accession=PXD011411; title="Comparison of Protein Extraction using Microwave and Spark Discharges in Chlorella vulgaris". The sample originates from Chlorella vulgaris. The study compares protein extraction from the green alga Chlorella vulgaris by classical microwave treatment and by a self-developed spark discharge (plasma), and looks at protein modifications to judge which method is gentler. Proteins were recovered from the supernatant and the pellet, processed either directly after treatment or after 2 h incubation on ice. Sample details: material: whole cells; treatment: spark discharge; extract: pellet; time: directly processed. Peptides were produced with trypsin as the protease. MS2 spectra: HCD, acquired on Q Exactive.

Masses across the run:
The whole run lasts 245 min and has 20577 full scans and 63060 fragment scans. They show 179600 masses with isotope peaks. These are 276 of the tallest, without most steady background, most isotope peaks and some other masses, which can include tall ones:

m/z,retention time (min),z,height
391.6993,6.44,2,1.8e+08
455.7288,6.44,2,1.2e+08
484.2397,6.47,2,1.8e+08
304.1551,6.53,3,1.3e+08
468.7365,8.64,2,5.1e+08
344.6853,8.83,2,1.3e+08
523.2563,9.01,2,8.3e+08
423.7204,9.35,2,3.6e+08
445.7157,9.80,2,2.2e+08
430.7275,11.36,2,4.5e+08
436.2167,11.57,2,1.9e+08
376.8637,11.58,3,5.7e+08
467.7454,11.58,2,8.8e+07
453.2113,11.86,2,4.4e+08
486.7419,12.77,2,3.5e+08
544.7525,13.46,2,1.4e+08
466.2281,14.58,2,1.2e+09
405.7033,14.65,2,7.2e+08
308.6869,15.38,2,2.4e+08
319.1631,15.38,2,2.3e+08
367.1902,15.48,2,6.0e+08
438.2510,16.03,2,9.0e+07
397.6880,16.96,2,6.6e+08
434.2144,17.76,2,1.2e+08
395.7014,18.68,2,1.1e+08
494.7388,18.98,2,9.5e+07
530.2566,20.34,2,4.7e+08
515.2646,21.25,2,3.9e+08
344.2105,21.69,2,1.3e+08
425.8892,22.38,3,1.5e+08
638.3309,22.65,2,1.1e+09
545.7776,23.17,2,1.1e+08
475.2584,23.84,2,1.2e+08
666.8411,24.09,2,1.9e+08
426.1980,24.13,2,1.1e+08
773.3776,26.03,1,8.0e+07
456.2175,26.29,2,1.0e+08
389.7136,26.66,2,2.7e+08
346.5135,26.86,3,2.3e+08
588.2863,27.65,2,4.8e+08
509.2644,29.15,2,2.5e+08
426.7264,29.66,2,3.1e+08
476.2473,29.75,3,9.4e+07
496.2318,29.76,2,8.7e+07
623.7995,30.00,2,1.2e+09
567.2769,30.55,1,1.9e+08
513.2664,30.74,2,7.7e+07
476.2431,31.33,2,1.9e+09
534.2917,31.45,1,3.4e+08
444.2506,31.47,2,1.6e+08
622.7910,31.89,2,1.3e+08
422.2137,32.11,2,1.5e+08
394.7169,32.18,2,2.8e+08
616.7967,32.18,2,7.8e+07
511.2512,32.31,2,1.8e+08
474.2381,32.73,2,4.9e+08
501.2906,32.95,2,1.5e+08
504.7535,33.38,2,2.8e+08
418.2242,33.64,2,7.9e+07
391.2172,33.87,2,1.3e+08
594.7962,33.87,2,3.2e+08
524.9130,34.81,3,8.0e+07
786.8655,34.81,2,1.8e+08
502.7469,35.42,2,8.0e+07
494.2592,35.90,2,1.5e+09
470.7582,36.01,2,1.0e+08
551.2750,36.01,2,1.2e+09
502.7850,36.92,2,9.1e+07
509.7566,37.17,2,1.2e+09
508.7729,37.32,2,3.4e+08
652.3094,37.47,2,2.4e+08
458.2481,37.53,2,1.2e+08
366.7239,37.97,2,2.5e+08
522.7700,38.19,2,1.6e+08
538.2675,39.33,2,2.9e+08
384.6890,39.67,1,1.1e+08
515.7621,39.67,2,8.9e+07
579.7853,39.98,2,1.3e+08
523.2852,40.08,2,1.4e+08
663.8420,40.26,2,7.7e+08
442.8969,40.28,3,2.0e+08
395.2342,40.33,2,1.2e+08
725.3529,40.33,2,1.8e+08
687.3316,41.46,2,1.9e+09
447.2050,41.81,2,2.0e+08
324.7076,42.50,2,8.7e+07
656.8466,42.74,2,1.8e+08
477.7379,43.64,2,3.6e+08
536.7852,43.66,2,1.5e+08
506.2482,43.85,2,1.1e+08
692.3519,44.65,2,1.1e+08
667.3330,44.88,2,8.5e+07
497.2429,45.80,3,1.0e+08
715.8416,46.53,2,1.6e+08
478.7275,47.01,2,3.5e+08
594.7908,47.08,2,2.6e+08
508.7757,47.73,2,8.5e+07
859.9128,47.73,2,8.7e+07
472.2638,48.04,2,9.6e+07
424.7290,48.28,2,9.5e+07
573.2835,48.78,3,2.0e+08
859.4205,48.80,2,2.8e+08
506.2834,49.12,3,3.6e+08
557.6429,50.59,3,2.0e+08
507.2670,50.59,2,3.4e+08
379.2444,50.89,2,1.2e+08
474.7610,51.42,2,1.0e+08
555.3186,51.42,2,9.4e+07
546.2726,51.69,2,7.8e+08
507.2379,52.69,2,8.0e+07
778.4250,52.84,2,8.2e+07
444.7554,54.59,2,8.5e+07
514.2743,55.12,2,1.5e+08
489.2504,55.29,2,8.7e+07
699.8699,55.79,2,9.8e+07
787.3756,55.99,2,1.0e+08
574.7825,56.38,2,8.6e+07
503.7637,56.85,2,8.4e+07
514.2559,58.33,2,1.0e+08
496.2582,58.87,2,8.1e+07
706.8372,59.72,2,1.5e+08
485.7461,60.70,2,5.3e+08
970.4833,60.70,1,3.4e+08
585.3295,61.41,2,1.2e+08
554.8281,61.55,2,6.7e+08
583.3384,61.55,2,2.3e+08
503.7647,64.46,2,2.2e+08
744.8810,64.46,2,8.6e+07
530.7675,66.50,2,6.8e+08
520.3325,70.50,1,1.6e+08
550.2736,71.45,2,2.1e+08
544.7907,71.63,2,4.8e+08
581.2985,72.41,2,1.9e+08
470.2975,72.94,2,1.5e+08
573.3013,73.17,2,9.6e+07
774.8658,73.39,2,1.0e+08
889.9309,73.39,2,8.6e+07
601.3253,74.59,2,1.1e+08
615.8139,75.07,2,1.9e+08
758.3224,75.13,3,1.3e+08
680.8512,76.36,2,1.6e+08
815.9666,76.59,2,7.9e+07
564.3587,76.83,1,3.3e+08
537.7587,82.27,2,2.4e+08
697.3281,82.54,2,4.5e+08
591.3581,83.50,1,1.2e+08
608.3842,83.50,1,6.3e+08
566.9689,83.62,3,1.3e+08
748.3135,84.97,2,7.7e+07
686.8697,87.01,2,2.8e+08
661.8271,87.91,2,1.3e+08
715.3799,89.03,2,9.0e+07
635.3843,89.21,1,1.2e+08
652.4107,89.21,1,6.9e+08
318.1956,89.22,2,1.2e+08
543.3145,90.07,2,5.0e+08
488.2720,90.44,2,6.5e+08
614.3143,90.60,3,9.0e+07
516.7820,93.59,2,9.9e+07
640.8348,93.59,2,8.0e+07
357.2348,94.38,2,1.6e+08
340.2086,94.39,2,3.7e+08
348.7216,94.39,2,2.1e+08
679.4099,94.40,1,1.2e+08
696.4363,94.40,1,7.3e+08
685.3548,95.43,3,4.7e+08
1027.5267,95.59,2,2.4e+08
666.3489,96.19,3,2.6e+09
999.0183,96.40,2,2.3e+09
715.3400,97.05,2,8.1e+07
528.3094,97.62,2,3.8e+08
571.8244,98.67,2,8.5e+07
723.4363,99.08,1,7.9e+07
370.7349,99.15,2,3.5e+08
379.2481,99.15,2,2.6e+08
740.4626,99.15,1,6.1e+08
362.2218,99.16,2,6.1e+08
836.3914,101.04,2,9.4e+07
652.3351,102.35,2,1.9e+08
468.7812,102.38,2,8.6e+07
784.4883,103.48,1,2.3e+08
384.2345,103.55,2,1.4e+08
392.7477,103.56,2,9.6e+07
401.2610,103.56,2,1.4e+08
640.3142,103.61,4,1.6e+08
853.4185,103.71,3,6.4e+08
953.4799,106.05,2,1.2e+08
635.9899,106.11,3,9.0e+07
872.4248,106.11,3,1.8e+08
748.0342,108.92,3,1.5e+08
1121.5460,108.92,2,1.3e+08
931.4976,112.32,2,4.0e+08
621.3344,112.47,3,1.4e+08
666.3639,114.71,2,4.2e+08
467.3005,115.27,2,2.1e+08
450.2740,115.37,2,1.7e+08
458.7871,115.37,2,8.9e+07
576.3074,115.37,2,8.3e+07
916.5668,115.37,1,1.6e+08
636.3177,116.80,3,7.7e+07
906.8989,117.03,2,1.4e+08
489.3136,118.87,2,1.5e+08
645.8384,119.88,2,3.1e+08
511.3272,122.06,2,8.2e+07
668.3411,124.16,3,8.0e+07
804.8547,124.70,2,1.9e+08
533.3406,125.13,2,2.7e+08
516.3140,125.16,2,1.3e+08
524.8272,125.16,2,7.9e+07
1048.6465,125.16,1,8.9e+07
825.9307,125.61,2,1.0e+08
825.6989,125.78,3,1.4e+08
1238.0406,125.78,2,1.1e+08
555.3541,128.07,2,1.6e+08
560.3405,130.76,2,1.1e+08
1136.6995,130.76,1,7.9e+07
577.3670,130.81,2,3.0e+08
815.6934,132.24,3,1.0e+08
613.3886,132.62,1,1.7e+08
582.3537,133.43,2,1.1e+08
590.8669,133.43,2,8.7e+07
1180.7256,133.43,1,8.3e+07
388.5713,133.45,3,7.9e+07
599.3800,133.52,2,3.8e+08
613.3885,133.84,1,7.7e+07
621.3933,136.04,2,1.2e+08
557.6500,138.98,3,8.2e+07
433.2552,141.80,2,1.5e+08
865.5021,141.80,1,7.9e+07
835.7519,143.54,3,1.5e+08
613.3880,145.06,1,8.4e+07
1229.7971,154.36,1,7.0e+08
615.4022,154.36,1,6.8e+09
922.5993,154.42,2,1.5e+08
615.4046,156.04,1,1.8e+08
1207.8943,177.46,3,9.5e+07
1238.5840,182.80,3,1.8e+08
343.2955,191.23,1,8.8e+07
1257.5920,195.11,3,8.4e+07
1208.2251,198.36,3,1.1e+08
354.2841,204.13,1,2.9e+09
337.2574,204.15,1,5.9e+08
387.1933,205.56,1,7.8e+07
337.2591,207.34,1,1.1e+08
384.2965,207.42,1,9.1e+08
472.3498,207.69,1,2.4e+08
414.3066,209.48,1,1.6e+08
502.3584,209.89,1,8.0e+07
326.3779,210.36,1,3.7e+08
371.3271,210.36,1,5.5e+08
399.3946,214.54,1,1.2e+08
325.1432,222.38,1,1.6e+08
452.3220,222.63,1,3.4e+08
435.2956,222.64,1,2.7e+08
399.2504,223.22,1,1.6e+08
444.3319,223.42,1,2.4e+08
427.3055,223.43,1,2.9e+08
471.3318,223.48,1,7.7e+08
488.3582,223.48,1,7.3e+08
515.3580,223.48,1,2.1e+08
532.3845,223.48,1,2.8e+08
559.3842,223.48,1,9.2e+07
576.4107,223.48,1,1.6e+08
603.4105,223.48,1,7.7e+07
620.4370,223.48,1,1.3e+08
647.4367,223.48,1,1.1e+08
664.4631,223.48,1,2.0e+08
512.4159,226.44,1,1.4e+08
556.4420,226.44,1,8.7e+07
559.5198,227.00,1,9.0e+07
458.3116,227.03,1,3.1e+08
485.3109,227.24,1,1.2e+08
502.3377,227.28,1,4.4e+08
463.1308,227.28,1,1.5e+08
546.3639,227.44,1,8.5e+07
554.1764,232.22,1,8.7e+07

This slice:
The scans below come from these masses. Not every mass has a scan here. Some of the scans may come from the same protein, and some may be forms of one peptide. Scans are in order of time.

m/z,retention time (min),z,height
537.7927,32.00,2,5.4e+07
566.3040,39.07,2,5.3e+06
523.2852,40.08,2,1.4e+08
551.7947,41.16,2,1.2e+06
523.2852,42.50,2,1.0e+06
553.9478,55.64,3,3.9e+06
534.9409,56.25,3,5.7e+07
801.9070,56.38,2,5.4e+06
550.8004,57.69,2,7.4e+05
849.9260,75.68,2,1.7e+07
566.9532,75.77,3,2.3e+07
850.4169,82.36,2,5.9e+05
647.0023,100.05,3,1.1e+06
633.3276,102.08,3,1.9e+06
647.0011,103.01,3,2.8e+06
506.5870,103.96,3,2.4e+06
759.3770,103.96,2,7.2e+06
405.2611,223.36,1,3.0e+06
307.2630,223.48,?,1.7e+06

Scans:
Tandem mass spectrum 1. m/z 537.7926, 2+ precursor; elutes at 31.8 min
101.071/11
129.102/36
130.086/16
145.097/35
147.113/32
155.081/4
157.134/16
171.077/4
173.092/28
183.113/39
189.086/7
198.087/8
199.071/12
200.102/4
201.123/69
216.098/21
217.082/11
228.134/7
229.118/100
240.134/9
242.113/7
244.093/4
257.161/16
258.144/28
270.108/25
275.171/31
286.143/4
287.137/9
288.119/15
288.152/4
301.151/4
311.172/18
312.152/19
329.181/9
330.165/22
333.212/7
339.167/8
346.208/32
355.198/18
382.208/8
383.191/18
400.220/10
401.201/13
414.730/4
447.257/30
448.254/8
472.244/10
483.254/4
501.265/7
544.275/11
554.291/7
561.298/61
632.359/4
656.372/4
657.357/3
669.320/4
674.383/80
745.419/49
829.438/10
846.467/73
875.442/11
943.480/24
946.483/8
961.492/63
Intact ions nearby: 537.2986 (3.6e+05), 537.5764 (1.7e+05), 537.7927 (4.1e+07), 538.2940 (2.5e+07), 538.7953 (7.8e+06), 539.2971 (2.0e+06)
Peaks accounted for: 147.113 = y1 +K, 275.171 = y2 +Q, 346.208 = y3 +A, 447.257 = y4 +T, 561.298 = y5 +N, 674.383 = y6 +L, 745.419 = y7 +A, 846.467 = y8 +T, 961.492 = y9 +D, 229.118 = b2 +ID, 330.165 = b3 +T, 401.201 = b4 +A, 129.102 = y1-H2O, 130.086 = y1-NH3, 257.161 = y2-H2O, 258.144 = y2-NH3, 329.181 = y3-NH3, 544.275 = y5-NH3, 656.372 = y6-H2O, 657.357 = y6-NH3, 829.438 = y8-NH3, 414.730 = y8-H2O++, 943.480 = y9-H2O, 472.244 = y9-H2O++, 312.152 = b3-H2O, 383.191 = b4-H2O, 201.123 = a2, 145.097 = internal TA-CO, 155.081 = internal TA-H2O, 173.092 = internal TA, 189.086 = internal DT-CO, 198.087 = internal NT-H2O, 199.071 = internal DT-H2O, 200.102 = internal AQ, 216.098 = internal NT, 217.082 = internal DT, 228.134 = internal LN, 270.108 = internal DTA-H2O, 287.137 = internal NTA, 288.119 = internal DTA, 301.151 = internal TAQ, 400.220 = internal TALN, 101.071 = Imm-Q
Proposed sequence: IDTALNTAQK
Estimated probability: 0.99
Protein: Uncharacterized protein (D9Q98_001600, A0A9D4TUM8)
Probably co-isolated: KANEALDSVK (2+, m/z 537.79): 333.212 = y3, 632.359 = y6, 875.442 = y8, 946.483 = y9

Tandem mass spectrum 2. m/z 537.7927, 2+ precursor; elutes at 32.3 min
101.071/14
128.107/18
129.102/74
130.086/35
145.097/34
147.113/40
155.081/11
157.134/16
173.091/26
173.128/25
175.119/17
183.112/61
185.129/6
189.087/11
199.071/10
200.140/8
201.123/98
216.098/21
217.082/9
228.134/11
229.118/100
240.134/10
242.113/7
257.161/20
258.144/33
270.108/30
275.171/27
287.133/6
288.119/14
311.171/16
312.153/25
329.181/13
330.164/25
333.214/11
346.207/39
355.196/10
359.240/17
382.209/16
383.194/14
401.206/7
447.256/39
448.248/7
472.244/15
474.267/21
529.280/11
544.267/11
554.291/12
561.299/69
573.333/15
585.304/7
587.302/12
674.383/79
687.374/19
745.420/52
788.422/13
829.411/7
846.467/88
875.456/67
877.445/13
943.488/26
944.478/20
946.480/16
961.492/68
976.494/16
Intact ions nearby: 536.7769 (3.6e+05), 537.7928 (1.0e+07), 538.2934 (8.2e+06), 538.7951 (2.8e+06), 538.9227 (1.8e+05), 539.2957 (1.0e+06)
The same precursor as scan 1. Recurring here: scan 1's y2, y3, y4, y5, y6, y7, y8 and y9.
Peaks accounted for: 147.113 = y1 +K, 275.171 = y2 +Q, 346.207 = y3 +A, 447.256 = y4 +T, 561.299 = y5 +N, 674.383 = y6 +L, 745.420 = y7 +A, 846.467 = y8 +T, 961.492 = y9 +D, 229.118 = b2 +ID, 330.164 = b3 +T, 401.206 = b4 +A, 129.102 = y1-H2O, 130.086 = y1-NH3, 257.161 = y2-H2O, 258.144 = y2-NH3, 329.181 = y3-NH3, 544.267 = y5-NH3, 943.488 = y9-H2O, 472.244 = y9-H2O++, 312.153 = b3-H2O, 383.194 = b4-H2O, 201.123 = a2, 529.280 = parent-NH3++, 145.097 = internal TA-CO, 155.081 = internal TA-H2O, 157.134 = internal AL-CO, 173.091 = internal TA, 185.129 = internal AL, 189.087 = internal DT-CO, 199.071 = internal DT-H2O, 200.140 = internal LN-CO, 216.098 = internal NT, 217.082 = internal DT, 228.134 = internal LN, 270.108 = internal DTA-H2O, 287.133 = internal NTA, 288.119 = internal DTA, 101.071 = Imm-Q
Proposed sequence: IDTALNTAQK
Estimated probability: 0.99
Protein: Uncharacterized protein (D9Q98_001600, A0A9D4TUM8)

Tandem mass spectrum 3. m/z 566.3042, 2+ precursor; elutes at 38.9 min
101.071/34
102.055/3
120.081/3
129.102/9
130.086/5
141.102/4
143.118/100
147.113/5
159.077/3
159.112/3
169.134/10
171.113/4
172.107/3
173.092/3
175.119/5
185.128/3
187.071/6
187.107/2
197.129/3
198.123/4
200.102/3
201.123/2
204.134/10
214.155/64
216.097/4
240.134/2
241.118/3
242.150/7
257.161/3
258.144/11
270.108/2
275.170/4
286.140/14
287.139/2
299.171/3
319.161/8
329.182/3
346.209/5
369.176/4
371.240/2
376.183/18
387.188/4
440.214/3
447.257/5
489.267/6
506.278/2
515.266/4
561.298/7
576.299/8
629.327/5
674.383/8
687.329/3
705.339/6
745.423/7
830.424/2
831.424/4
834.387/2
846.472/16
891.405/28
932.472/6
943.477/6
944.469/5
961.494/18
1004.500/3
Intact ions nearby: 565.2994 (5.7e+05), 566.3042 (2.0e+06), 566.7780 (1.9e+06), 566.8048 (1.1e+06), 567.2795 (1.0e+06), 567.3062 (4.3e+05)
Relative to scan 2, this peptide measures about 57.02 Da heavier. The peaks in common include that scan's y2, y3, y4, y5, y6, y7, y8 and y9. Shifted by that mass: scan 2's b2 to 286.140, b3 to 387.188.
Peaks accounted for: 147.113 = y1 +K, 275.170 = y2 +Q, 346.209 = y3 +A, 447.257 = y4 +T, 561.298 = y5 +N, 674.383 = y6 +L, 745.423 = y7 +A, 846.472 = y8 +T, 961.494 = y9 +D, 171.113 = b1 +[Carbamidomethyl]-I, 286.140 = b2 +D, 387.188 = b3 +T, 129.102 = y1-H2O, 130.086 = y1-NH3, 257.161 = y2-H2O, 329.182 = y3-NH3, 943.477 = y9-H2O, 944.469 = y9-NH3, 369.176 = b3-H2O, 440.214 = b4-H2O, 143.118 = a1, 258.144 = a2, 172.107 = internal AQ-CO, 173.092 = internal TA, 185.128 = internal AL, 200.102 = internal AQ, 216.097 = internal NT, 299.171 = internal ALN, 101.071 = Imm-Q
Proposed sequence: [Carbamidomethyl]-IDTALNTAQK
Estimated probability: 0.80
Protein: Uncharacterized protein (D9Q98_001600, A0A9D4TUM8), if the peptide is right

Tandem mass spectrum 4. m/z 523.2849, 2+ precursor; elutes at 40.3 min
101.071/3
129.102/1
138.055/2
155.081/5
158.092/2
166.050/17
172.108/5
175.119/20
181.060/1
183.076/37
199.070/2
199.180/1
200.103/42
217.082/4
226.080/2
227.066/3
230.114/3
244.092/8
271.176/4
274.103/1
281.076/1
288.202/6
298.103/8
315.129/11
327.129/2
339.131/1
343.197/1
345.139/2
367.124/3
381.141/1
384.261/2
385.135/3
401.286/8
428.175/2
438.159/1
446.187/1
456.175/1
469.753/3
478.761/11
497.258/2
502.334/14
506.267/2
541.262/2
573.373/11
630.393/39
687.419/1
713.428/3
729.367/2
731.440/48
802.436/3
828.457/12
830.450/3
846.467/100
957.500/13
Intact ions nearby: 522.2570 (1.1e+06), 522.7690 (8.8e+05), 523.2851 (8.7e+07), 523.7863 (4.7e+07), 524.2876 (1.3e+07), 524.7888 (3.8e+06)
Peaks accounted for: 175.119 = y1 +R, 288.202 = y2 +L, 401.286 = y3 +L, 502.334 = y4 +T, 573.373 = y5 +A, 630.393 = y6 +G, 731.440 = y7 +T, 846.467 = y8 +D, 200.103 = b2 +AQ, 315.129 = b3 +D, 158.092 = y1-NH3, 271.176 = y2-NH3, 384.261 = y3-NH3, 713.428 = y7-H2O, 828.457 = y8-H2O, 957.500 = y9-NH3, 478.761 = y9-H2O++, 183.076 = b2-NH3, 298.103 = b3-NH3, 456.175 = b5-NH3, 172.108 = a2, 199.070 = internal DT-H2O, 217.082 = internal DT, 230.114 = internal TGA, 244.092 = internal QD, 274.103 = internal DTG, 327.129 = internal QDT-H2O, 343.197 = internal GATL, 345.139 = internal QDT, 101.071 = Imm-Q
Proposed sequence: AQDTGATLLR
Estimated probability: 0.99
Protein: Uncharacterized protein (D9Q98_001600, A0A9D4TUM8)

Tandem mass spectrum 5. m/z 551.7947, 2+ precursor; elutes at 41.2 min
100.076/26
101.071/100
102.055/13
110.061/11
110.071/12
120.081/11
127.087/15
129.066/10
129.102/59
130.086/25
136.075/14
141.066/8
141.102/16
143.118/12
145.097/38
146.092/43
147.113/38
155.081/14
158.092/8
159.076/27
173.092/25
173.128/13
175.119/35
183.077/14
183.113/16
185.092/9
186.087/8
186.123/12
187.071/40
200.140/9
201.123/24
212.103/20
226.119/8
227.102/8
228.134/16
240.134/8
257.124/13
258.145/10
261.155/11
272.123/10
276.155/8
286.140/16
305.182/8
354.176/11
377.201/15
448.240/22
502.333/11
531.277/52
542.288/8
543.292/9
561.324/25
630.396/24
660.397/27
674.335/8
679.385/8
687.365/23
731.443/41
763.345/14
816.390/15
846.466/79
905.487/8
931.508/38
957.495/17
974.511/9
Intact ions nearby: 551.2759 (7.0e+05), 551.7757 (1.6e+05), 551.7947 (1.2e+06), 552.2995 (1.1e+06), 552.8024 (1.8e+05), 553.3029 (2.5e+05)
Relative to scan 4, this peptide measures about 57.02 Da heavier. The peaks in common include scan 4's y1, y4, y6, y7 and y8. Shifted by that mass: that scan's b2 to 257.124.
Peaks accounted for: 175.119 = y1 +R, 502.333 = y4 +TLL, 630.396 = y6 +GA, 731.443 = y7 +T, 846.466 = y8 +D, 129.066 = b1 +[Carbamidomethyl]-A, 257.124 = b2 +Q, 158.092 = y1-NH3, 957.495 = y9-NH3, 101.071 = a1
Proposed sequence: [Carbamidomethyl]-AQDTGATLLR
Estimated probability: 0.90
Protein: Uncharacterized protein (D9Q98_001600, A0A9D4TUM8)

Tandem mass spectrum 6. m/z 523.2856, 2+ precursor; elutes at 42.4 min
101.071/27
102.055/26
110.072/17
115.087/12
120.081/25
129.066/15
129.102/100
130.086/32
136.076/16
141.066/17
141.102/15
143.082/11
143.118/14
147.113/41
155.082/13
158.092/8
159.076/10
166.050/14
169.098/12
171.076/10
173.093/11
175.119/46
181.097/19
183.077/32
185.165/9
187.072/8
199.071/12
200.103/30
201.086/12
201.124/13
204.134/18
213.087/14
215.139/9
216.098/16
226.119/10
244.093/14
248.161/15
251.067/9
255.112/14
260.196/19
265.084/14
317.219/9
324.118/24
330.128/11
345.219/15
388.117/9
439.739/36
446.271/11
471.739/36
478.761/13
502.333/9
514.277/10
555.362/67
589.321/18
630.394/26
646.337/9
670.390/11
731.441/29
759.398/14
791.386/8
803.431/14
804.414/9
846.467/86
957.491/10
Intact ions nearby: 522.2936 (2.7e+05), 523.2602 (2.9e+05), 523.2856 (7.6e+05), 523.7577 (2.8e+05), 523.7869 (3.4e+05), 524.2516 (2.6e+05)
The same precursor as scan 4, but 2 min later. Recurring here: that scan's b2, y1, y4, y6, y7 and y8.
Peaks accounted for: 175.119 = y1 +R, 502.333 = y4 +TLL, 630.394 = y6 +GA, 731.441 = y7 +T, 846.467 = y8 +D, 200.103 = b2 +AQ, 158.092 = y1-NH3, 555.362 = y5-H2O, 957.491 = y9-NH3, 478.761 = y9-H2O++, 183.077 = b2-NH3, 514.277 = parent-H2O++, 101.071 = Imm-Q
Proposed sequence: AQDTGATLLR
Estimated probability: 0.99
Protein: Uncharacterized protein (D9Q98_001600, A0A9D4TUM8)

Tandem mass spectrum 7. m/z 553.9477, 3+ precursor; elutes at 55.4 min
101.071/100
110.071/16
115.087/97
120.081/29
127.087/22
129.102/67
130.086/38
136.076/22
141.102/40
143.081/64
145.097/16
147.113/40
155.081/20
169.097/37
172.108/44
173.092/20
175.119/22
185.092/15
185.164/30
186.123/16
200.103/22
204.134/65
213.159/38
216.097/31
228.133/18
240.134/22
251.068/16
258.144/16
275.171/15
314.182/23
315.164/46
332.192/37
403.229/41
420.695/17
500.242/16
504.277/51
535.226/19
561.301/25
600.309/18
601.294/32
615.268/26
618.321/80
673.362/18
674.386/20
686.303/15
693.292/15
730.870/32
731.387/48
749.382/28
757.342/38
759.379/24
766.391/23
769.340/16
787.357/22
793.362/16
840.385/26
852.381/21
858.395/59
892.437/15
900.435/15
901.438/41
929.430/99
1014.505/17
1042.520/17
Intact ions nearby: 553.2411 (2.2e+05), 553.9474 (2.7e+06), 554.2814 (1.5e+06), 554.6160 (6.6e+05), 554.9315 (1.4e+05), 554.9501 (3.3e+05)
Peaks accounted for: nothing assigned
Proposed sequence: not identified

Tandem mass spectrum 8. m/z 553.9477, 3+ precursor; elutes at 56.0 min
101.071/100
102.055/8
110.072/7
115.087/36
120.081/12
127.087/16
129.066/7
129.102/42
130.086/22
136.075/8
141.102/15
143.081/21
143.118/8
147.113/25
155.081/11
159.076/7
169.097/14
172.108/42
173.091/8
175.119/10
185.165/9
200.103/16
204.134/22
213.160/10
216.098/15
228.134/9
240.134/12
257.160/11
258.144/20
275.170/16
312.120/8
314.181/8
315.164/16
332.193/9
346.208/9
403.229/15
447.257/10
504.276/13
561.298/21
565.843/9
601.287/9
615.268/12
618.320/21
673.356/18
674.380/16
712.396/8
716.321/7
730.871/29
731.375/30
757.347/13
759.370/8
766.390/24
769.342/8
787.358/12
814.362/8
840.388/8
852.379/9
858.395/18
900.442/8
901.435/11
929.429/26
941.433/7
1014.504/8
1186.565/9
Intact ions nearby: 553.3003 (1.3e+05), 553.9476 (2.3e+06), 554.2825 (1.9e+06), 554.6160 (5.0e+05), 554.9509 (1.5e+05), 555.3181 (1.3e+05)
Against scan 2, this peptide measures about 585.25 Da heavier. The peaks in common include that scan's y1, y2, y3, y4, y5 and y6. Moved by the same mass: scan 2's b2 to 814.362 (b7 here).
Peaks accounted for: 147.113 = y1 +K, 275.170 = y2 +Q, 346.208 = y3 +A, 447.257 = y4 +T, 561.298 = y5 +N, 674.380 = y6 +L, 673.356 = y12++, 730.871 = y13++ +D, 766.390 = y14++ +A, 129.066 = b1 +[Carbamidomethyl]-A, 200.103 = b2 +A, 814.362 = b7, 129.102 = y1-H2O, 130.086 = y1-NH3, 257.160 = y2-H2O, 258.144 = y2-NH3, 101.071 = a1, 172.108 = a2, 731.375 = y13++ 13C
Proposed sequence: [Carbamidomethyl]-AADDRIDTALNTAQK
Estimated probability: 0.55
Protein: Uncharacterized protein (D9Q98_001600, A0A9D4TUM8), if the peptide is right

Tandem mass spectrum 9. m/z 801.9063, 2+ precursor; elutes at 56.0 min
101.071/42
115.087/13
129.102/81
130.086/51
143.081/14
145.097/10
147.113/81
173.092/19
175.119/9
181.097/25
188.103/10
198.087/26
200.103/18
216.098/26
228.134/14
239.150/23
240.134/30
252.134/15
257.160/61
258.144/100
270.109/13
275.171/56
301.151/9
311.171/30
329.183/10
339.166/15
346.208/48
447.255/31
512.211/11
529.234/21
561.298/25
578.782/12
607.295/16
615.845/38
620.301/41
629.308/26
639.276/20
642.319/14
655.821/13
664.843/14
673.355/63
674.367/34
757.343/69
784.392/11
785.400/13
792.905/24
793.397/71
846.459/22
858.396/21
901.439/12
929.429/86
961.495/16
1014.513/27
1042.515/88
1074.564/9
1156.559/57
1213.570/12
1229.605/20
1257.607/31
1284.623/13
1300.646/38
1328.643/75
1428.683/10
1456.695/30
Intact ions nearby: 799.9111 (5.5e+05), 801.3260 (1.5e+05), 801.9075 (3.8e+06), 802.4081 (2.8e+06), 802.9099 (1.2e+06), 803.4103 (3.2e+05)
Against scan 2, this peptide measures about 528.23 Da heavier. Shared peaks include scan 2's y1, y2, y3, y4, y5, y8 and y9. Moved by the same mass: scan 2's b2 to 757.343 (b7 here), b3 to 858.396 (b8 here), b4 to 929.429 (b9 here).
Peaks accounted for: 147.113 = y1 +K, 275.171 = y2 +Q, 346.208 = y3 +A, 447.255 = y4 +T, 561.298 = y5 +N, 846.459 = y8 +TAL, 961.495 = y9 +D, 615.845 = y11++ +RI, 673.355 = y12++ +D, 143.081 = b2 +AA, 529.234 = b5 +DDR, 642.319 = b6 +I, 757.343 = b7 +D, 858.396 = b8 +T, 929.429 = b9 +A, 1042.515 = b10 +L, 1156.559 = b11 +N, 578.782 = b11++, 1257.607 = b12 +T, 629.308 = b12++, 1328.643 = b13 +A, 1456.695 = b14 +Q, 129.102 = y1-H2O, 130.086 = y1-NH3, 257.160 = y2-H2O, 258.144 = y2-NH3, 329.183 = y3-NH3, 664.843 = y12-NH3++, 512.211 = b5-NH3, 620.301 = b12-H2O++, 655.821 = b13-H2O++, 115.087 = a2, 901.439 = a9, 1014.513 = a10, 1229.605 = a12, 1300.646 = a13, 792.905 = parent-H2O++, 793.397 = parent-NH3++, 145.097 = internal TA-CO, 173.092 = internal TA, 188.103 = internal NT-CO, 198.087 = internal NT-H2O, 200.103 = internal AQ, 216.098 = internal NT, 228.134 = internal LN, 301.151 = internal TAQ, 101.071 = Imm-Q
Proposed sequence: AADDRIDTALNTAQK
Estimated probability: 0.99
Protein: Uncharacterized protein (D9Q98_001600, A0A9D4TUM8)

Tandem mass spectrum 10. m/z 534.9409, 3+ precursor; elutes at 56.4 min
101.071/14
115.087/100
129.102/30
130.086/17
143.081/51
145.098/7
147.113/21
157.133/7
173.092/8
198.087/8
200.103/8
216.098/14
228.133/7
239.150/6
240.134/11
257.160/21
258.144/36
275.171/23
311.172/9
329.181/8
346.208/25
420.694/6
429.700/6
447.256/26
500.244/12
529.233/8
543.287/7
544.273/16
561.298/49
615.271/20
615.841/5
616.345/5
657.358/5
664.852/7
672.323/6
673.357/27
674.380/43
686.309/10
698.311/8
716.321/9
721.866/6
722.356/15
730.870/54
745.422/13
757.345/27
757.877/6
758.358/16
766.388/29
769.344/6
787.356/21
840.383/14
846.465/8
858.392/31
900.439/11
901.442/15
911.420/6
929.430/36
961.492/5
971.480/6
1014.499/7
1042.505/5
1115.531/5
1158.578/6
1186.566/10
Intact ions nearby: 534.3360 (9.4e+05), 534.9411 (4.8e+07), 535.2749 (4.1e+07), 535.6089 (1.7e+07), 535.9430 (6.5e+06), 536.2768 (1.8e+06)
The same neutral mass as scan 9, in a different charge state and at about the same time. Recurring here: that scan's y2, y3, y4, y5, y8, y9, y11++ and y12++.
Peaks accounted for: 147.113 = y1 +K, 275.171 = y2 +Q, 346.208 = y3 +A, 447.256 = y4 +T, 561.298 = y5 +N, 674.380 = y6 +L, 745.422 = y7 +A, 846.465 = y8 +T, 961.492 = y9 +D, 615.841 = y11++ +RI, 673.357 = y12++ +D, 730.870 = y13++ +D, 766.388 = y14++ +A, 143.081 = b2 +AA, 529.233 = b5 +DDR, 757.345 = b7 +ID, 858.392 = b8 +T, 429.700 = b8++, 929.430 = b9 +A, 1042.505 = b10 +L, 129.102 = y1-H2O, 130.086 = y1-NH3, 257.160 = y2-H2O, 258.144 = y2-NH3, 329.181 = y3-NH3, 543.287 = y5-H2O, 544.273 = y5-NH3, 657.358 = y6-NH3, 721.866 = y13-H2O++, 722.356 = y13-NH3++, 757.877 = y14-NH3++, 840.383 = b8-H2O, 420.694 = b8-H2O++, 911.420 = b9-H2O, 115.087 = a2, 145.098 = internal TA-CO, 173.092 = internal TA, 198.087 = internal NT-H2O, 200.103 = internal AQ, 216.098 = internal NT, 228.133 = internal LN, 500.244 = internal DDRI, 101.071 = Imm-Q, 616.345 = y11++ 13C
Proposed sequence: AADDRIDTALNTAQK
Estimated probability: 0.99
Protein: Uncharacterized protein (D9Q98_001600, A0A9D4TUM8)

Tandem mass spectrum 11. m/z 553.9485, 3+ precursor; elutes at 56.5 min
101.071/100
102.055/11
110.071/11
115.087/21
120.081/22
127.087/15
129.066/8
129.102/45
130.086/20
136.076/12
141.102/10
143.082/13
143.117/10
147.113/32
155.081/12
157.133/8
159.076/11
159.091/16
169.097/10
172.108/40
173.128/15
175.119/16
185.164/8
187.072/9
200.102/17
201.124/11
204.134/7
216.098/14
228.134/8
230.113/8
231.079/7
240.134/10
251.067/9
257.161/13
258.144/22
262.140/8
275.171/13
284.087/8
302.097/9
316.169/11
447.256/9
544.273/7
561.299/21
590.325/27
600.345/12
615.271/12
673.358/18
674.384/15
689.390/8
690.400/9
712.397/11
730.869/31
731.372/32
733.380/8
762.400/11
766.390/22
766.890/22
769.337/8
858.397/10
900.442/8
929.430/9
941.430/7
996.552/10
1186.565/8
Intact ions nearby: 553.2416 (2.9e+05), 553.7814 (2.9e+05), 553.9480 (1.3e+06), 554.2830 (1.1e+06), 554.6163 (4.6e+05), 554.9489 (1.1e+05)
Relative to scan 10, the neutral mass is about 57.02 Da heavier. Recurring here: scan 10's y1, y2, y4, y5, y6, y12++, y13++ and y14++. Shifted by that mass: scan 10's b2 to 200.102.
Peaks accounted for: 147.113 = y1 +K, 275.171 = y2 +Q, 447.256 = y4 +TA, 561.299 = y5 +N, 674.384 = y6 +L, 673.358 = y12++, 730.869 = y13++ +D, 766.390 = y14++ +A, 129.066 = b1 +[Carbamidomethyl]-A, 200.102 = b2 +A, 129.102 = y1-H2O, 130.086 = y1-NH3, 257.161 = y2-H2O, 258.144 = y2-NH3, 544.273 = y5-NH3, 101.071 = a1, 172.108 = a2, 302.097 = internal ADD, 731.372 = y13++ 13C, 766.890 = y14++ 13C
Proposed sequence: [Carbamidomethyl]-AADDRIDTALNTAQK
Estimated probability: 0.85
Protein: Uncharacterized protein (D9Q98_001600, A0A9D4TUM8)

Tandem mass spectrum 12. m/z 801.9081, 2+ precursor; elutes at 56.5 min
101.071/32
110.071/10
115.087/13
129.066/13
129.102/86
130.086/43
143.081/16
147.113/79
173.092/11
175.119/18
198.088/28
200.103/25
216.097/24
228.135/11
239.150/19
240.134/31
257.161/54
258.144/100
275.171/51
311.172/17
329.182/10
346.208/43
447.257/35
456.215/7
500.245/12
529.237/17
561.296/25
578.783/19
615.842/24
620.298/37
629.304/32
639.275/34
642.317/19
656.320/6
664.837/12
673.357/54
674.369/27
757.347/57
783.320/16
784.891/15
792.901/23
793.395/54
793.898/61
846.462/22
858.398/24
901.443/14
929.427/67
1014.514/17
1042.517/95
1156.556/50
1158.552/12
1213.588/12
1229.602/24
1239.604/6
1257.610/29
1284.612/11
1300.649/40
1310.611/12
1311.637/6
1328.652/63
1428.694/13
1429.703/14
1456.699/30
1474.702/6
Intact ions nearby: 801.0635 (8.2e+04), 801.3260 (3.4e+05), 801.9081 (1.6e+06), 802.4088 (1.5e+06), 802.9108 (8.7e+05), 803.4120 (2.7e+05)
Same neutral mass as scan 10, at another charge and at about the same time. The peaks in common include that scan's y1, y2, y3, y4, y5, y8, y11++ and y12++.
Peaks accounted for: 147.113 = y1 +K, 275.171 = y2 +Q, 346.208 = y3 +A, 447.257 = y4 +T, 561.296 = y5 +N, 846.462 = y8 +TAL, 615.842 = y11++ +RID, 673.357 = y12++ +D, 143.081 = b2 +AA, 529.237 = b5 +DDR, 642.317 = b6 +I, 757.347 = b7 +D, 858.398 = b8 +T, 929.427 = b9 +A, 1042.517 = b10 +L, 1156.556 = b11 +N, 578.783 = b11++, 1257.610 = b12 +T, 629.304 = b12++, 1328.652 = b13 +A, 1456.699 = b14 +Q, 129.102 = y1-H2O, 130.086 = y1-NH3, 257.161 = y2-H2O, 258.144 = y2-NH3, 329.182 = y3-NH3, 456.215 = b9-H2O++, 1239.604 = b12-H2O, 620.298 = b12-H2O++, 656.320 = b13-NH3++, 115.087 = a2, 901.443 = a9, 1014.514 = a10, 1229.602 = a12, 1300.649 = a13, 792.901 = parent-H2O++, 793.395 = parent-NH3++, 173.092 = internal TA, 198.088 = internal NT-H2O, 200.103 = internal AQ, 216.097 = internal NT, 228.135 = internal LN, 500.245 = internal DDRI, 101.071 = Imm-Q, 793.898 = parent-NH3++ 13C
Proposed sequence: AADDRIDTALNTAQK
Estimated probability: 0.99
Protein: Uncharacterized protein (D9Q98_001600, A0A9D4TUM8)

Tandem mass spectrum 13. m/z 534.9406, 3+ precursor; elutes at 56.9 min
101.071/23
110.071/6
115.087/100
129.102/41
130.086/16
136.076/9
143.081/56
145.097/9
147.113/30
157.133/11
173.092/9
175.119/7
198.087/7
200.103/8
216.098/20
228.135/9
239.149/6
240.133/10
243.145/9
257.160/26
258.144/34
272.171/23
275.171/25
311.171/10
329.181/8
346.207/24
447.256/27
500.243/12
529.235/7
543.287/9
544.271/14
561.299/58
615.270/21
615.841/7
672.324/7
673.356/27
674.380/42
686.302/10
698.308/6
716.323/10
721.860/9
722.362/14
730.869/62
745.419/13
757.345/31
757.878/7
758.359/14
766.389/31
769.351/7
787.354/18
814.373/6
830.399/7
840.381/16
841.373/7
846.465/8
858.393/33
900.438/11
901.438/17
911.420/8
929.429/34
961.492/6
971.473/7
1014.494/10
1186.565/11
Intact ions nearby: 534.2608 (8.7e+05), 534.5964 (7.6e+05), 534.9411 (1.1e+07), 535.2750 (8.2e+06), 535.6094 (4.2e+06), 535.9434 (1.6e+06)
The same precursor as scan 10. Recurring here: scan 10's y6, y7, y8, y9, y11++, y12++, y13++ and y14++.
Peaks accounted for: 147.113 = y1 +K, 275.171 = y2 +Q, 346.207 = y3 +A, 447.256 = y4 +T, 561.299 = y5 +N, 674.380 = y6 +L, 745.419 = y7 +A, 846.465 = y8 +T, 961.492 = y9 +D, 615.841 = y11++ +RI, 673.356 = y12++ +D, 730.869 = y13++ +D, 766.389 = y14++ +A, 143.081 = b2 +AA, 529.235 = b5 +DDR, 757.345 = b7 +ID, 858.393 = b8 +T, 929.429 = b9 +A, 129.102 = y1-H2O, 130.086 = y1-NH3, 257.160 = y2-H2O, 258.144 = y2-NH3, 329.181 = y3-NH3, 543.287 = y5-H2O, 544.271 = y5-NH3, 721.860 = y13-H2O++, 722.362 = y13-NH3++, 757.878 = y14-NH3++, 840.381 = b8-H2O, 841.373 = b8-NH3, 911.420 = b9-H2O, 115.087 = a2, 830.399 = a8, 901.438 = a9, 145.097 = internal TA-CO, 173.092 = internal TA, 198.087 = internal NT-H2O, 200.103 = internal AQ, 216.098 = internal NT, 228.135 = internal LN, 500.243 = internal DDRI, 101.071 = Imm-Q
Proposed sequence: AADDRIDTALNTAQK
Estimated probability: 0.99
Protein: Uncharacterized protein (D9Q98_001600, A0A9D4TUM8)

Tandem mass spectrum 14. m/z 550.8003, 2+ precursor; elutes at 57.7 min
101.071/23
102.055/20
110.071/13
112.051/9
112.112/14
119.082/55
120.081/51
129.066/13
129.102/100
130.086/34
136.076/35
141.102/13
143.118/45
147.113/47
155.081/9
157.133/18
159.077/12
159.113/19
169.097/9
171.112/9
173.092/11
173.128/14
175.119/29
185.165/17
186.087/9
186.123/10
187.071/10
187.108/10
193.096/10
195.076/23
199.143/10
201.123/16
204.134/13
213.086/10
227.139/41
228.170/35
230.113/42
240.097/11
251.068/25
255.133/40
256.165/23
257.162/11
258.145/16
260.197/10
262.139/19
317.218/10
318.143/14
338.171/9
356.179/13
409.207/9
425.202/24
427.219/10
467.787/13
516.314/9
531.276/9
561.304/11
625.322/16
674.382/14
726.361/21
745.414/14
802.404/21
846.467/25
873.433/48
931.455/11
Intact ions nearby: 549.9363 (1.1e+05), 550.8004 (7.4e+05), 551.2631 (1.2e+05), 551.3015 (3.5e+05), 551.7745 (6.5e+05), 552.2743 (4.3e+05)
Against scan 2, this peptide measures about 26.02 Da heavier. Recurring here: scan 2's y1, y5, y6, y7 and y8. Shifted by that mass: that scan's b2 to 255.133, b3 to 356.179, b4 to 427.219.
Peaks accounted for: 147.113 = y1 +K, 561.304 = y5, 674.382 = y6 +L, 745.414 = y7 +A, 846.467 = y8 +T, 255.133 = b2 +[Delta:H(2)C(2)]-ID, 356.179 = b3 +T, 427.219 = b4 +A, 129.102 = y1-H2O, 130.086 = y1-NH3, 257.162 = y2-H2O, 258.145 = y2-NH3, 338.171 = b3-H2O, 409.207 = b4-H2O, 112.112 = a1, 227.139 = a2, 101.071 = Imm-Q
Proposed sequence: [Delta:H(2)C(2)]-IDTALNTAQK
Estimated probability: 0.85
Protein: Uncharacterized protein (D9Q98_001600, A0A9D4TUM8)

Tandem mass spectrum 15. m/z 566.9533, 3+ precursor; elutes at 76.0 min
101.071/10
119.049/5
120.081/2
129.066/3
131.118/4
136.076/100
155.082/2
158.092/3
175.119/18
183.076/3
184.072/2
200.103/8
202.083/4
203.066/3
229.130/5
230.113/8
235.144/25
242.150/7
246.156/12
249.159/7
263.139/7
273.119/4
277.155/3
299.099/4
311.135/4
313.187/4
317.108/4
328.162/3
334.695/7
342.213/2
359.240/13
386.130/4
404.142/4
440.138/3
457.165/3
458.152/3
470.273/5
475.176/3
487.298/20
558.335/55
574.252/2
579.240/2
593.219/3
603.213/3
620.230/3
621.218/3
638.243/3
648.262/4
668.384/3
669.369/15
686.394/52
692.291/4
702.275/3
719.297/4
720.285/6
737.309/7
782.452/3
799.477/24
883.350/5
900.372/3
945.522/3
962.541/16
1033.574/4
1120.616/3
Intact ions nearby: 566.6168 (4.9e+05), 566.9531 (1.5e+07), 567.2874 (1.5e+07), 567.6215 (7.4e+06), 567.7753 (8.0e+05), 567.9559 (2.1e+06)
Peaks accounted for: 175.119 = y1 +R, 246.156 = y2 +A, 359.240 = y3 +L, 487.298 = y4 +Q, 558.335 = y5 +A, 686.394 = y6 +Q, 799.477 = y7 +L, 962.541 = y8 +Y, 1033.574 = y9 +A, 1120.616 = y10 +S, 263.139 = b2 +VY, 579.240 = b5 +SDN, 737.309 = b7 +SA, 900.372 = b8 +Y, 158.092 = y1-NH3, 229.130 = y2-NH3, 342.213 = y3-NH3, 470.273 = y4-NH3, 669.369 = y6-NH3, 782.452 = y7-NH3, 945.522 = y8-NH3, 648.262 = b6-H2O, 719.297 = b7-H2O, 720.285 = b7-NH3, 883.350 = b8-NH3, 235.144 = a2, 184.072 = internal NS-H2O, 200.103 = internal QA, 202.083 = internal NS, 203.066 = internal SD, 242.150 = internal LQ, 249.159 = internal YL-CO, 273.119 = internal NSA, 277.155 = internal YL, 299.099 = internal SDN-H2O, 313.187 = internal LQA, 317.108 = internal SDN, 328.162 = internal QAQ, 404.142 = internal SDNS, 101.071 = Imm-Q, 136.076 = Imm-Y
Proposed sequence: VYSDNSAYLQAQLAR
Estimated probability: 0.99
Protein: Uncharacterized protein (D9Q98_001600, A0A9D4TUM8)

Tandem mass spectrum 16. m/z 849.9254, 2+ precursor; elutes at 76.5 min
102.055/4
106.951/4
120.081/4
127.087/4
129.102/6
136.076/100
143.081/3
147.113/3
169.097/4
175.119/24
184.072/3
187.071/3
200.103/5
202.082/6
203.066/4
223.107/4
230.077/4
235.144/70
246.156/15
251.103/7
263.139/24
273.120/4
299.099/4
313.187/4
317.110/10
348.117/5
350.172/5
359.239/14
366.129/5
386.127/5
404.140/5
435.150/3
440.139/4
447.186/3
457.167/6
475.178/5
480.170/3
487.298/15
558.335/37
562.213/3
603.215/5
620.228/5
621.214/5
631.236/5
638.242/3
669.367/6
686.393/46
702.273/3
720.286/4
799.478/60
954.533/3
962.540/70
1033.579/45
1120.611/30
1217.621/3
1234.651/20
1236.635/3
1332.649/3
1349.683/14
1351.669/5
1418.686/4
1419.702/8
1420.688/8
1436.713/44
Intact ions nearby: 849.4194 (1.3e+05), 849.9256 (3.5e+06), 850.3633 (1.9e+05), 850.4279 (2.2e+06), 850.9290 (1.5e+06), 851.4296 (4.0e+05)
The same neutral mass as scan 15, in a different charge state and at about the same time. Recurring here: scan 15's y3, y4, y5, y6, y7, y8, y9 and y10.
Peaks accounted for: 175.119 = y1 +R, 246.156 = y2 +A, 359.239 = y3 +L, 487.298 = y4 +Q, 558.335 = y5 +A, 686.393 = y6 +Q, 799.478 = y7 +L, 962.540 = y8 +Y, 1033.579 = y9 +A, 1120.611 = y10 +S, 1234.651 = y11 +N, 1349.683 = y12 +D, 1436.713 = y13 +S, 263.139 = b2 +VY, 350.172 = b3 +S, 669.367 = y6-NH3, 1217.621 = y11-NH3, 1332.649 = y12-NH3, 447.186 = b4-H2O, 562.213 = b5-NH3, 720.286 = b7-NH3, 235.144 = a2, 184.072 = internal NS-H2O, 200.103 = internal QA, 202.082 = internal NS, 203.066 = internal SD, 223.107 = internal YS-CO, 230.077 = internal DN, 251.103 = internal YS, 273.120 = internal NSA, 299.099 = internal SDN-H2O, 313.187 = internal LQA, 317.110 = internal SDN, 348.117 = internal YSD-H2O, 366.129 = internal YSD, 404.140 = internal SDNS, 480.170 = internal YSDN, 136.076 = Imm-Y
Proposed sequence: VYSDNSAYLQAQLAR
Estimated probability: 0.99
Protein: Uncharacterized protein (D9Q98_001600, A0A9D4TUM8)

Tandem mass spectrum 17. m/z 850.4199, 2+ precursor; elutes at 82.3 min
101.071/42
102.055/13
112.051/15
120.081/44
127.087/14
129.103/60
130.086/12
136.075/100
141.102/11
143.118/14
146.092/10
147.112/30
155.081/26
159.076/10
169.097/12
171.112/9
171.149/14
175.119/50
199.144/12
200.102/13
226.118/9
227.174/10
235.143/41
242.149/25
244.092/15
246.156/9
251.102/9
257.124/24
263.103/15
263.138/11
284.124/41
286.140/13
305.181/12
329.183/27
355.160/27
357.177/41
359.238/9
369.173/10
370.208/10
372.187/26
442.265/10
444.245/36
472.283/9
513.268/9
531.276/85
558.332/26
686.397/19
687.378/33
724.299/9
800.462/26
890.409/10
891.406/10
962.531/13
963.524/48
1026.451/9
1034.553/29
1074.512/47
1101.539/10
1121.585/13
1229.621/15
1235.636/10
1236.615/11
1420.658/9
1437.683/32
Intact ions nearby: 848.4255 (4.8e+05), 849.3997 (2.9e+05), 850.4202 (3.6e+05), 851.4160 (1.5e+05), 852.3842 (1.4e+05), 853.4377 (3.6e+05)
Relative to scan 15, this peptide measures about 0.99 Da heavier. The peaks in common include that scan's b2, y1, y2, y3 and y5. Moved by the same mass: that scan's y6 to 687.378, y7 to 800.462, y8 to 963.524, y9 to 1034.553, y10 to 1121.585.
Peaks accounted for: 175.119 = y1 +R, 246.156 = y2 +A, 359.238 = y3 +L, 558.332 = y5 +AQ, 687.378 = y6 +Q[Deamidated], 800.462 = y7 +L, 963.524 = y8 +Y, 1034.553 = y9 +A, 1121.585 = y10 +S, 1235.636 = y11 +N, 1437.683 = y13 +SD, 263.138 = b2 +VY, 1420.658 = y13-NH3, 235.143 = a2, 101.071 = Imm-Q, 136.075 = Imm-Y
Proposed sequence: VYSDNSAYLQ[Deamidated]AQLAR
Estimated probability: 0.95
Protein: Uncharacterized protein (D9Q98_001600, A0A9D4TUM8)

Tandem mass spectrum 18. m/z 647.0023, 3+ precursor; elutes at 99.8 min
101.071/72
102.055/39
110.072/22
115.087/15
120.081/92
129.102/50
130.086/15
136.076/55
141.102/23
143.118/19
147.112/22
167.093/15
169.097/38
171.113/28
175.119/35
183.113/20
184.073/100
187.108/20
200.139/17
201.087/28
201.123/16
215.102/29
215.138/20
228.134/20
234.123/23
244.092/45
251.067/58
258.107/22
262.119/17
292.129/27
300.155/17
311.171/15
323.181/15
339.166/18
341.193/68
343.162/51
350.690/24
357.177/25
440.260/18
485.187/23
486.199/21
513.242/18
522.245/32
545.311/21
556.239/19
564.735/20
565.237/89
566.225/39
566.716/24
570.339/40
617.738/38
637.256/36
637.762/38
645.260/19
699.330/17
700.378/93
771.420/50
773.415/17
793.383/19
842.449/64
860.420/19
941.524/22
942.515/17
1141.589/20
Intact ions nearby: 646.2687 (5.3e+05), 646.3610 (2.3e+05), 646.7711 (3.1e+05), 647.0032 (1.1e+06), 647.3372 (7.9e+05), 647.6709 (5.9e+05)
Peaks accounted for: 147.112 = y1 +K, 341.193 = y2 +H[Carbamidomethyl], 440.260 = y3 +V, 700.378 = y5 +PY, 350.690 = y5++, 771.420 = y6 +A, 842.449 = y7 +A, 941.524 = y8 +V, 1141.589 = y10 +AE, 215.102 = b2 +VD, 343.162 = b3 +Q, 699.330 = b7, 129.102 = y1-H2O, 130.086 = y1-NH3, 323.181 = y2-H2O, 187.108 = a2, 228.134 = internal GAV, 258.107 = internal EGA, 300.155 = internal VAE, 339.166 = internal QVE-H2O, 357.177 = internal QVE, 101.071 = Imm-Q, 102.055 = Imm-E, 110.072 = Imm-H, 136.076 = Imm-Y
Proposed sequence: VDQVEGAVAEVAAPYVH[Carbamidomethyl]K
Estimated probability: 0.90
Protein: Uncharacterized protein (D9Q98_001600, A0A9D4TUM8)

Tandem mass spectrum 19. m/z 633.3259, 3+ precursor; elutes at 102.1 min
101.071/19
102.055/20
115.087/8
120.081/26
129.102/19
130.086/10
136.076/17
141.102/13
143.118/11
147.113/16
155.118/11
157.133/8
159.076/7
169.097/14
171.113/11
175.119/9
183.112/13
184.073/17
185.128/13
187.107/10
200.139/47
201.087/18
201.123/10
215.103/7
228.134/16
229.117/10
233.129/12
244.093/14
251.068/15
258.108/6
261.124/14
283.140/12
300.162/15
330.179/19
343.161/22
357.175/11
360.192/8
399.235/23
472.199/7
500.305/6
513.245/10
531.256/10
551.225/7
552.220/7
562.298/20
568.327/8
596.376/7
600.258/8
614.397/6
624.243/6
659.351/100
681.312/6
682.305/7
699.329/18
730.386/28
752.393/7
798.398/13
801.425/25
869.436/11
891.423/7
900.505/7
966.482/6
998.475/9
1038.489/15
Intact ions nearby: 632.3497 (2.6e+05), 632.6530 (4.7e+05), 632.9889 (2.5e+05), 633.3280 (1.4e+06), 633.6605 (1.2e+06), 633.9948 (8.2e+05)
Against scan 18, this peptide measures about 41.03 Da lighter. Recurring here: scan 18's b2, b3, b7 and y1. Shifted by that mass, divided by the ion's charge: that scan's y3 to 399.235, y5 to 659.351, y5++ to 330.179, y6 to 730.386, y7 to 801.425.
Peaks accounted for: 147.113 = y1 +K, 399.235 = y3 +VH[Oxidation], 562.298 = y4 +Y, 659.351 = y5 +P, 330.179 = y5++, 730.386 = y6 +A, 801.425 = y7 +A, 215.103 = b2 +VD, 343.161 = b3 +Q, 699.329 = b7, 798.398 = b8 +V, 869.436 = b9 +A, 998.475 = b10 +E, 129.102 = y1-H2O, 130.086 = y1-NH3, 283.140 = y2-NH3, 682.305 = b7-NH3, 187.107 = a2, 141.102 = internal AP-CO, 143.118 = internal AV-CO, 169.097 = internal AP, 171.113 = internal AV, 200.139 = internal QV-CO, 201.087 = internal AE, 201.123 = internal VE-CO, 228.134 = internal QV, 229.117 = internal VE, 233.129 = internal PY-CO, 244.093 = internal DQ, 258.108 = internal EGA, 261.124 = internal PY, 357.175 = internal QVE, 360.192 = internal PYV, 513.245 = internal PYVH[Oxidation], 101.071 = Imm-Q, 102.055 = Imm-E, 136.076 = Imm-Y
Proposed sequence: VDQVEGAVAEVAAPYVH[Oxidation]K
Estimated probability: 0.65
Protein: Uncharacterized protein (D9Q98_001600, A0A9D4TUM8), if the peptide is right

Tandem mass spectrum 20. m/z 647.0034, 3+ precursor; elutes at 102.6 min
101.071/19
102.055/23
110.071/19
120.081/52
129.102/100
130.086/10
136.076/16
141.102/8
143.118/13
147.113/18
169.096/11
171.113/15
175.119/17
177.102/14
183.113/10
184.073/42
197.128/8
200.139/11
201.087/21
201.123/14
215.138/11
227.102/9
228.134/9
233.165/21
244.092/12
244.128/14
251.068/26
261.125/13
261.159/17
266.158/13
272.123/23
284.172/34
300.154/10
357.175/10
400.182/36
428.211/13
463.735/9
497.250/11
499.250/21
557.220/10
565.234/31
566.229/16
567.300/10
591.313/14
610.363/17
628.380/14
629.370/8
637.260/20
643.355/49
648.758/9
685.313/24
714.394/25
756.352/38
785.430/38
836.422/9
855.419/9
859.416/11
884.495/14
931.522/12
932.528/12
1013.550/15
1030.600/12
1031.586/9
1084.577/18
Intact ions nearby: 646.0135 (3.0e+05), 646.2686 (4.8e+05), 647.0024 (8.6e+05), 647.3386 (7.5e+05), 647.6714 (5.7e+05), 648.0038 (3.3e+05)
Peaks accounted for: 147.113 = y1 +K, 284.172 = y2 +H, 643.355 = y5 +PYV, 714.394 = y6 +A, 785.430 = y7 +A, 884.495 = y8 +V, 1084.577 = y10 +AE, 272.123 = b2 +[Carbamidomethyl]-VD, 400.182 = b3 +Q, 499.250 = b4 +V, 685.313 = b6 +EG, 756.352 = b7 +A, 855.419 = b8 +V, 130.086 = y1-NH3, 266.158 = y2-H2O, 129.102 = a1, 244.128 = a2, 141.102 = internal AP-CO, 143.118 = internal AV-CO, 169.096 = internal AP, 171.113 = internal AV, 200.139 = internal QV-CO, 201.087 = internal AE, 228.134 = internal QV, 244.092 = internal DQ, 261.125 = internal PY, 300.154 = internal VAE, 357.175 = internal QVE, 497.250 = internal PYVH, 101.071 = Imm-Q, 102.055 = Imm-E, 110.071 = Imm-H, 136.076 = Imm-Y
Proposed sequence: [Carbamidomethyl]-VDQVEGAVAEVAAPYVHK
Estimated probability: 0.75
Protein: Uncharacterized protein (D9Q98_001600, A0A9D4TUM8), if the peptide is right

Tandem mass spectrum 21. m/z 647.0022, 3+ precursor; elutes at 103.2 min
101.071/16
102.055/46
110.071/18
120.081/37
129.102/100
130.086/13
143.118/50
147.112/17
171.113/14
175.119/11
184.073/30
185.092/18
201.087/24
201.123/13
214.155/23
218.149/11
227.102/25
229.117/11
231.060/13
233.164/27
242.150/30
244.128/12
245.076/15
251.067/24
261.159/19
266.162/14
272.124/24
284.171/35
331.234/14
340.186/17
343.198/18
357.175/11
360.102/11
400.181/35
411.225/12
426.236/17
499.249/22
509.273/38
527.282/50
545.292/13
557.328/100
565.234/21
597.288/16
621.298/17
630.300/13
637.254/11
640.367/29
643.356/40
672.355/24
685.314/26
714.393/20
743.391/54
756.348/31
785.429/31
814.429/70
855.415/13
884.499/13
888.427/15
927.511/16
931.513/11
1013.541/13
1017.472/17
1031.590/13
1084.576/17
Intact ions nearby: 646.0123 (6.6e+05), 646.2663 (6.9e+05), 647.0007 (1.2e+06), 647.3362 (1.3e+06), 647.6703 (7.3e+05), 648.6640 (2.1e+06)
Peaks accounted for: 147.112 = y1 +K, 284.171 = y2 +H, 643.356 = y5 +PYV, 714.393 = y6 +A, 785.429 = y7 +A, 884.499 = y8 +V, 1013.541 = y9 +E, 1084.576 = y10 +A, 272.124 = b2 +[Carbamidomethyl]-VD, 400.181 = b3 +Q, 499.249 = b4 +V, 685.314 = b6 +EG, 756.348 = b7 +A, 855.415 = b8 +V, 130.086 = y1-NH3, 266.162 = y2-H2O, 888.427 = b17-NH3++, 129.102 = a1, 244.128 = a2, 242.150 = internal AVA, 357.175 = internal QVE, 101.071 = Imm-Q, 102.055 = Imm-E, 110.071 = Imm-H
Proposed sequence: [Carbamidomethyl]-VDQVEGAVAEVAAPYVHK
Estimated probability: 0.75
Protein: Uncharacterized protein (D9Q98_001600, A0A9D4TUM8), if the peptide is right

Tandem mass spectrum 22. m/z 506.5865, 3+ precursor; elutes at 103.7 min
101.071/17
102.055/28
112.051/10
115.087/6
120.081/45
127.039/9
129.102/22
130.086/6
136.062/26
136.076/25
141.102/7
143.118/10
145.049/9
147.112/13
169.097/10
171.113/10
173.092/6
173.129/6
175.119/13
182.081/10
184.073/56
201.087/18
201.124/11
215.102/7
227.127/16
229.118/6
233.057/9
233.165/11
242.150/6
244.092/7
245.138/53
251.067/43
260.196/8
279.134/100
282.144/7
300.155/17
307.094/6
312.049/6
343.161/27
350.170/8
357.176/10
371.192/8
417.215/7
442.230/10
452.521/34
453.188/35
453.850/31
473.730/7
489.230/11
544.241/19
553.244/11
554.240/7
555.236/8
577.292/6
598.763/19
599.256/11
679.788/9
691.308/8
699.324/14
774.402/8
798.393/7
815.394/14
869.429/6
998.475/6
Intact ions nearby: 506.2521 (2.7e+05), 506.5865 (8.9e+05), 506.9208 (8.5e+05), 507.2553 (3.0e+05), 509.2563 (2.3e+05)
Relative to scan 18, this peptide measures about 421.25 Da lighter. Shared peaks include scan 18's b2, b3 and b7. Moved by the same mass: scan 18's y5 to 279.134 (y2 here), y6 to 350.170 (y3 here).
Peaks accounted for: 182.081 = y1 +Y, 279.134 = y2 +P, 350.170 = y3 +A, 215.102 = b2 +VD, 343.161 = b3 +Q, 442.230 = b4 +V, 699.324 = b7 +EGA, 798.393 = b8 +V, 869.429 = b9 +A, 998.475 = b10 +E, 554.240 = b5-NH3, 242.150 = internal AVA, 282.144 = internal VAE-H2O, 300.155 = internal VAE, 357.176 = internal QVE, 371.192 = internal AVAE, 101.071 = Imm-Q, 102.055 = Imm-E, 136.076 = Imm-Y
Proposed sequence: VDQVEGAVAEVAAPY
Estimated probability: 0.99
Protein: Uncharacterized protein (D9Q98_001600, A0A9D4TUM8)

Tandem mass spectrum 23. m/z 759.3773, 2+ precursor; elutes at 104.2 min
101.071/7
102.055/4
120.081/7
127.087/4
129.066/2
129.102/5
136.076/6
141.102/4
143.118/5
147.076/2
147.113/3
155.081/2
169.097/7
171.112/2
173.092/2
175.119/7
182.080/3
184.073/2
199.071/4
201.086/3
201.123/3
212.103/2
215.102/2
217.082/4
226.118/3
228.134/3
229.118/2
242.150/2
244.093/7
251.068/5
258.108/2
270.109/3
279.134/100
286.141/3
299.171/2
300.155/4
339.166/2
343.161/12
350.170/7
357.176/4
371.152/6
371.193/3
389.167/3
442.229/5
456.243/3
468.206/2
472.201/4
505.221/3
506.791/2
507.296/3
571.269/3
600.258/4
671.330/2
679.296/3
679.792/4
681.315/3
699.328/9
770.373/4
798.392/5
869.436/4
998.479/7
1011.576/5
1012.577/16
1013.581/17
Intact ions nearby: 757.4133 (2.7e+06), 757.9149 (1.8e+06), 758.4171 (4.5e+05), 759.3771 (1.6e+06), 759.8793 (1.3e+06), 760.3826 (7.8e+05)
The same neutral mass as scan 22, in a different charge state and at about the same time. The peaks in common include that scan's b4, b7, b8, b9, b10, y1, y2 and y3.
Peaks accounted for: 182.080 = y1 +Y, 279.134 = y2 +P, 350.170 = y3 +A, 215.102 = b2 +VD, 343.161 = b3 +Q, 442.229 = b4 +V, 571.269 = b5 +E, 699.328 = b7 +GA, 798.392 = b8 +V, 869.436 = b9 +A, 998.479 = b10 +E, 681.315 = b7-H2O, 671.330 = a7, 129.066 = internal GA, 141.102 = internal AP-CO, 143.118 = internal AV-CO, 169.097 = internal AP, 171.112 = internal AV, 173.092 = internal AE-CO, 201.086 = internal AE, 201.123 = internal VE-CO, 228.134 = internal QV, 229.118 = internal VE, 242.150 = internal AVA, 244.093 = internal DQ, 258.108 = internal EGA, 286.141 = internal VEG, 299.171 = internal GAVA, 300.155 = internal VAE, 339.166 = internal QVE-H2O, 357.176 = internal QVE, 371.193 = internal AVAE, 472.201 = internal DQVE, 101.071 = Imm-Q, 102.055 = Imm-E, 136.076 = Imm-Y
Proposed sequence: VDQVEGAVAEVAAPY
Estimated probability: 0.99
Protein: Uncharacterized protein (D9Q98_001600, A0A9D4TUM8)

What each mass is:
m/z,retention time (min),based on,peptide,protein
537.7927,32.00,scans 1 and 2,IDTALNTAQK,Uncharacterized protein (A0A9D4TUM8)
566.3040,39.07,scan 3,[Carbamidomethyl]-IDTALNTAQK (uncertain),"Uncharacterized protein (A0A9D4TUM8), if the peptide is right"
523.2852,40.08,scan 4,AQDTGATLLR,Uncharacterized protein (A0A9D4TUM8)
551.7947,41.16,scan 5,[Carbamidomethyl]-AQDTGATLLR,Uncharacterized protein (A0A9D4TUM8)
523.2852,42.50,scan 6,AQDTGATLLR,Uncharacterized protein (A0A9D4TUM8)
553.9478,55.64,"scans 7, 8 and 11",[Carbamidomethyl]-AADDRIDTALNTAQK,Uncharacterized protein (A0A9D4TUM8)
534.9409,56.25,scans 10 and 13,AADDRIDTALNTAQK,Uncharacterized protein (A0A9D4TUM8)
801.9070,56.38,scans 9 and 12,AADDRIDTALNTAQK,Uncharacterized protein (A0A9D4TUM8)
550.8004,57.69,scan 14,[Delta:H(2)C(2)]-IDTALNTAQK,Uncharacterized protein (A0A9D4TUM8)
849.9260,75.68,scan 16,VYSDNSAYLQAQLAR,Uncharacterized protein (A0A9D4TUM8)
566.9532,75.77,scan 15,VYSDNSAYLQAQLAR,Uncharacterized protein (A0A9D4TUM8)
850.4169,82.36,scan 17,VYSDNSAYLQ[Deamidated]AQLAR,Uncharacterized protein (A0A9D4TUM8)
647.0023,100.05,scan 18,VDQVEGAVAEVAAPYVH[Carbamidomethyl]K,Uncharacterized protein (A0A9D4TUM8)
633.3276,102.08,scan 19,VDQVEGAVAEVAAPYVH[Oxidation]K (uncertain),"Uncharacterized protein (A0A9D4TUM8), if the peptide is right"
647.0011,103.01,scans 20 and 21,[Carbamidomethyl]-VDQVEGAVAEVAAPYVHK (uncertain),"Uncharacterized protein (A0A9D4TUM8), if the peptide is right"
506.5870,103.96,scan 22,VDQVEGAVAEVAAPY,Uncharacterized protein (A0A9D4TUM8)
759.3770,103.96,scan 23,VDQVEGAVAEVAAPY,Uncharacterized protein (A0A9D4TUM8)
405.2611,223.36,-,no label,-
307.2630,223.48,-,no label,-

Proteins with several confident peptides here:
- Scans 1, 2, 4, 5, 6, 9, 10, 11, 12, 13, 14, 15, 16, 17, 18, 22 and 23: 6 peptides of Uncharacterized protein (D9Q98_001600, A0A9D4TUM8). These scans cover residues 45-102 of its 273 residues. Scans 3, 8, 19, 20 and 21 may belong here too.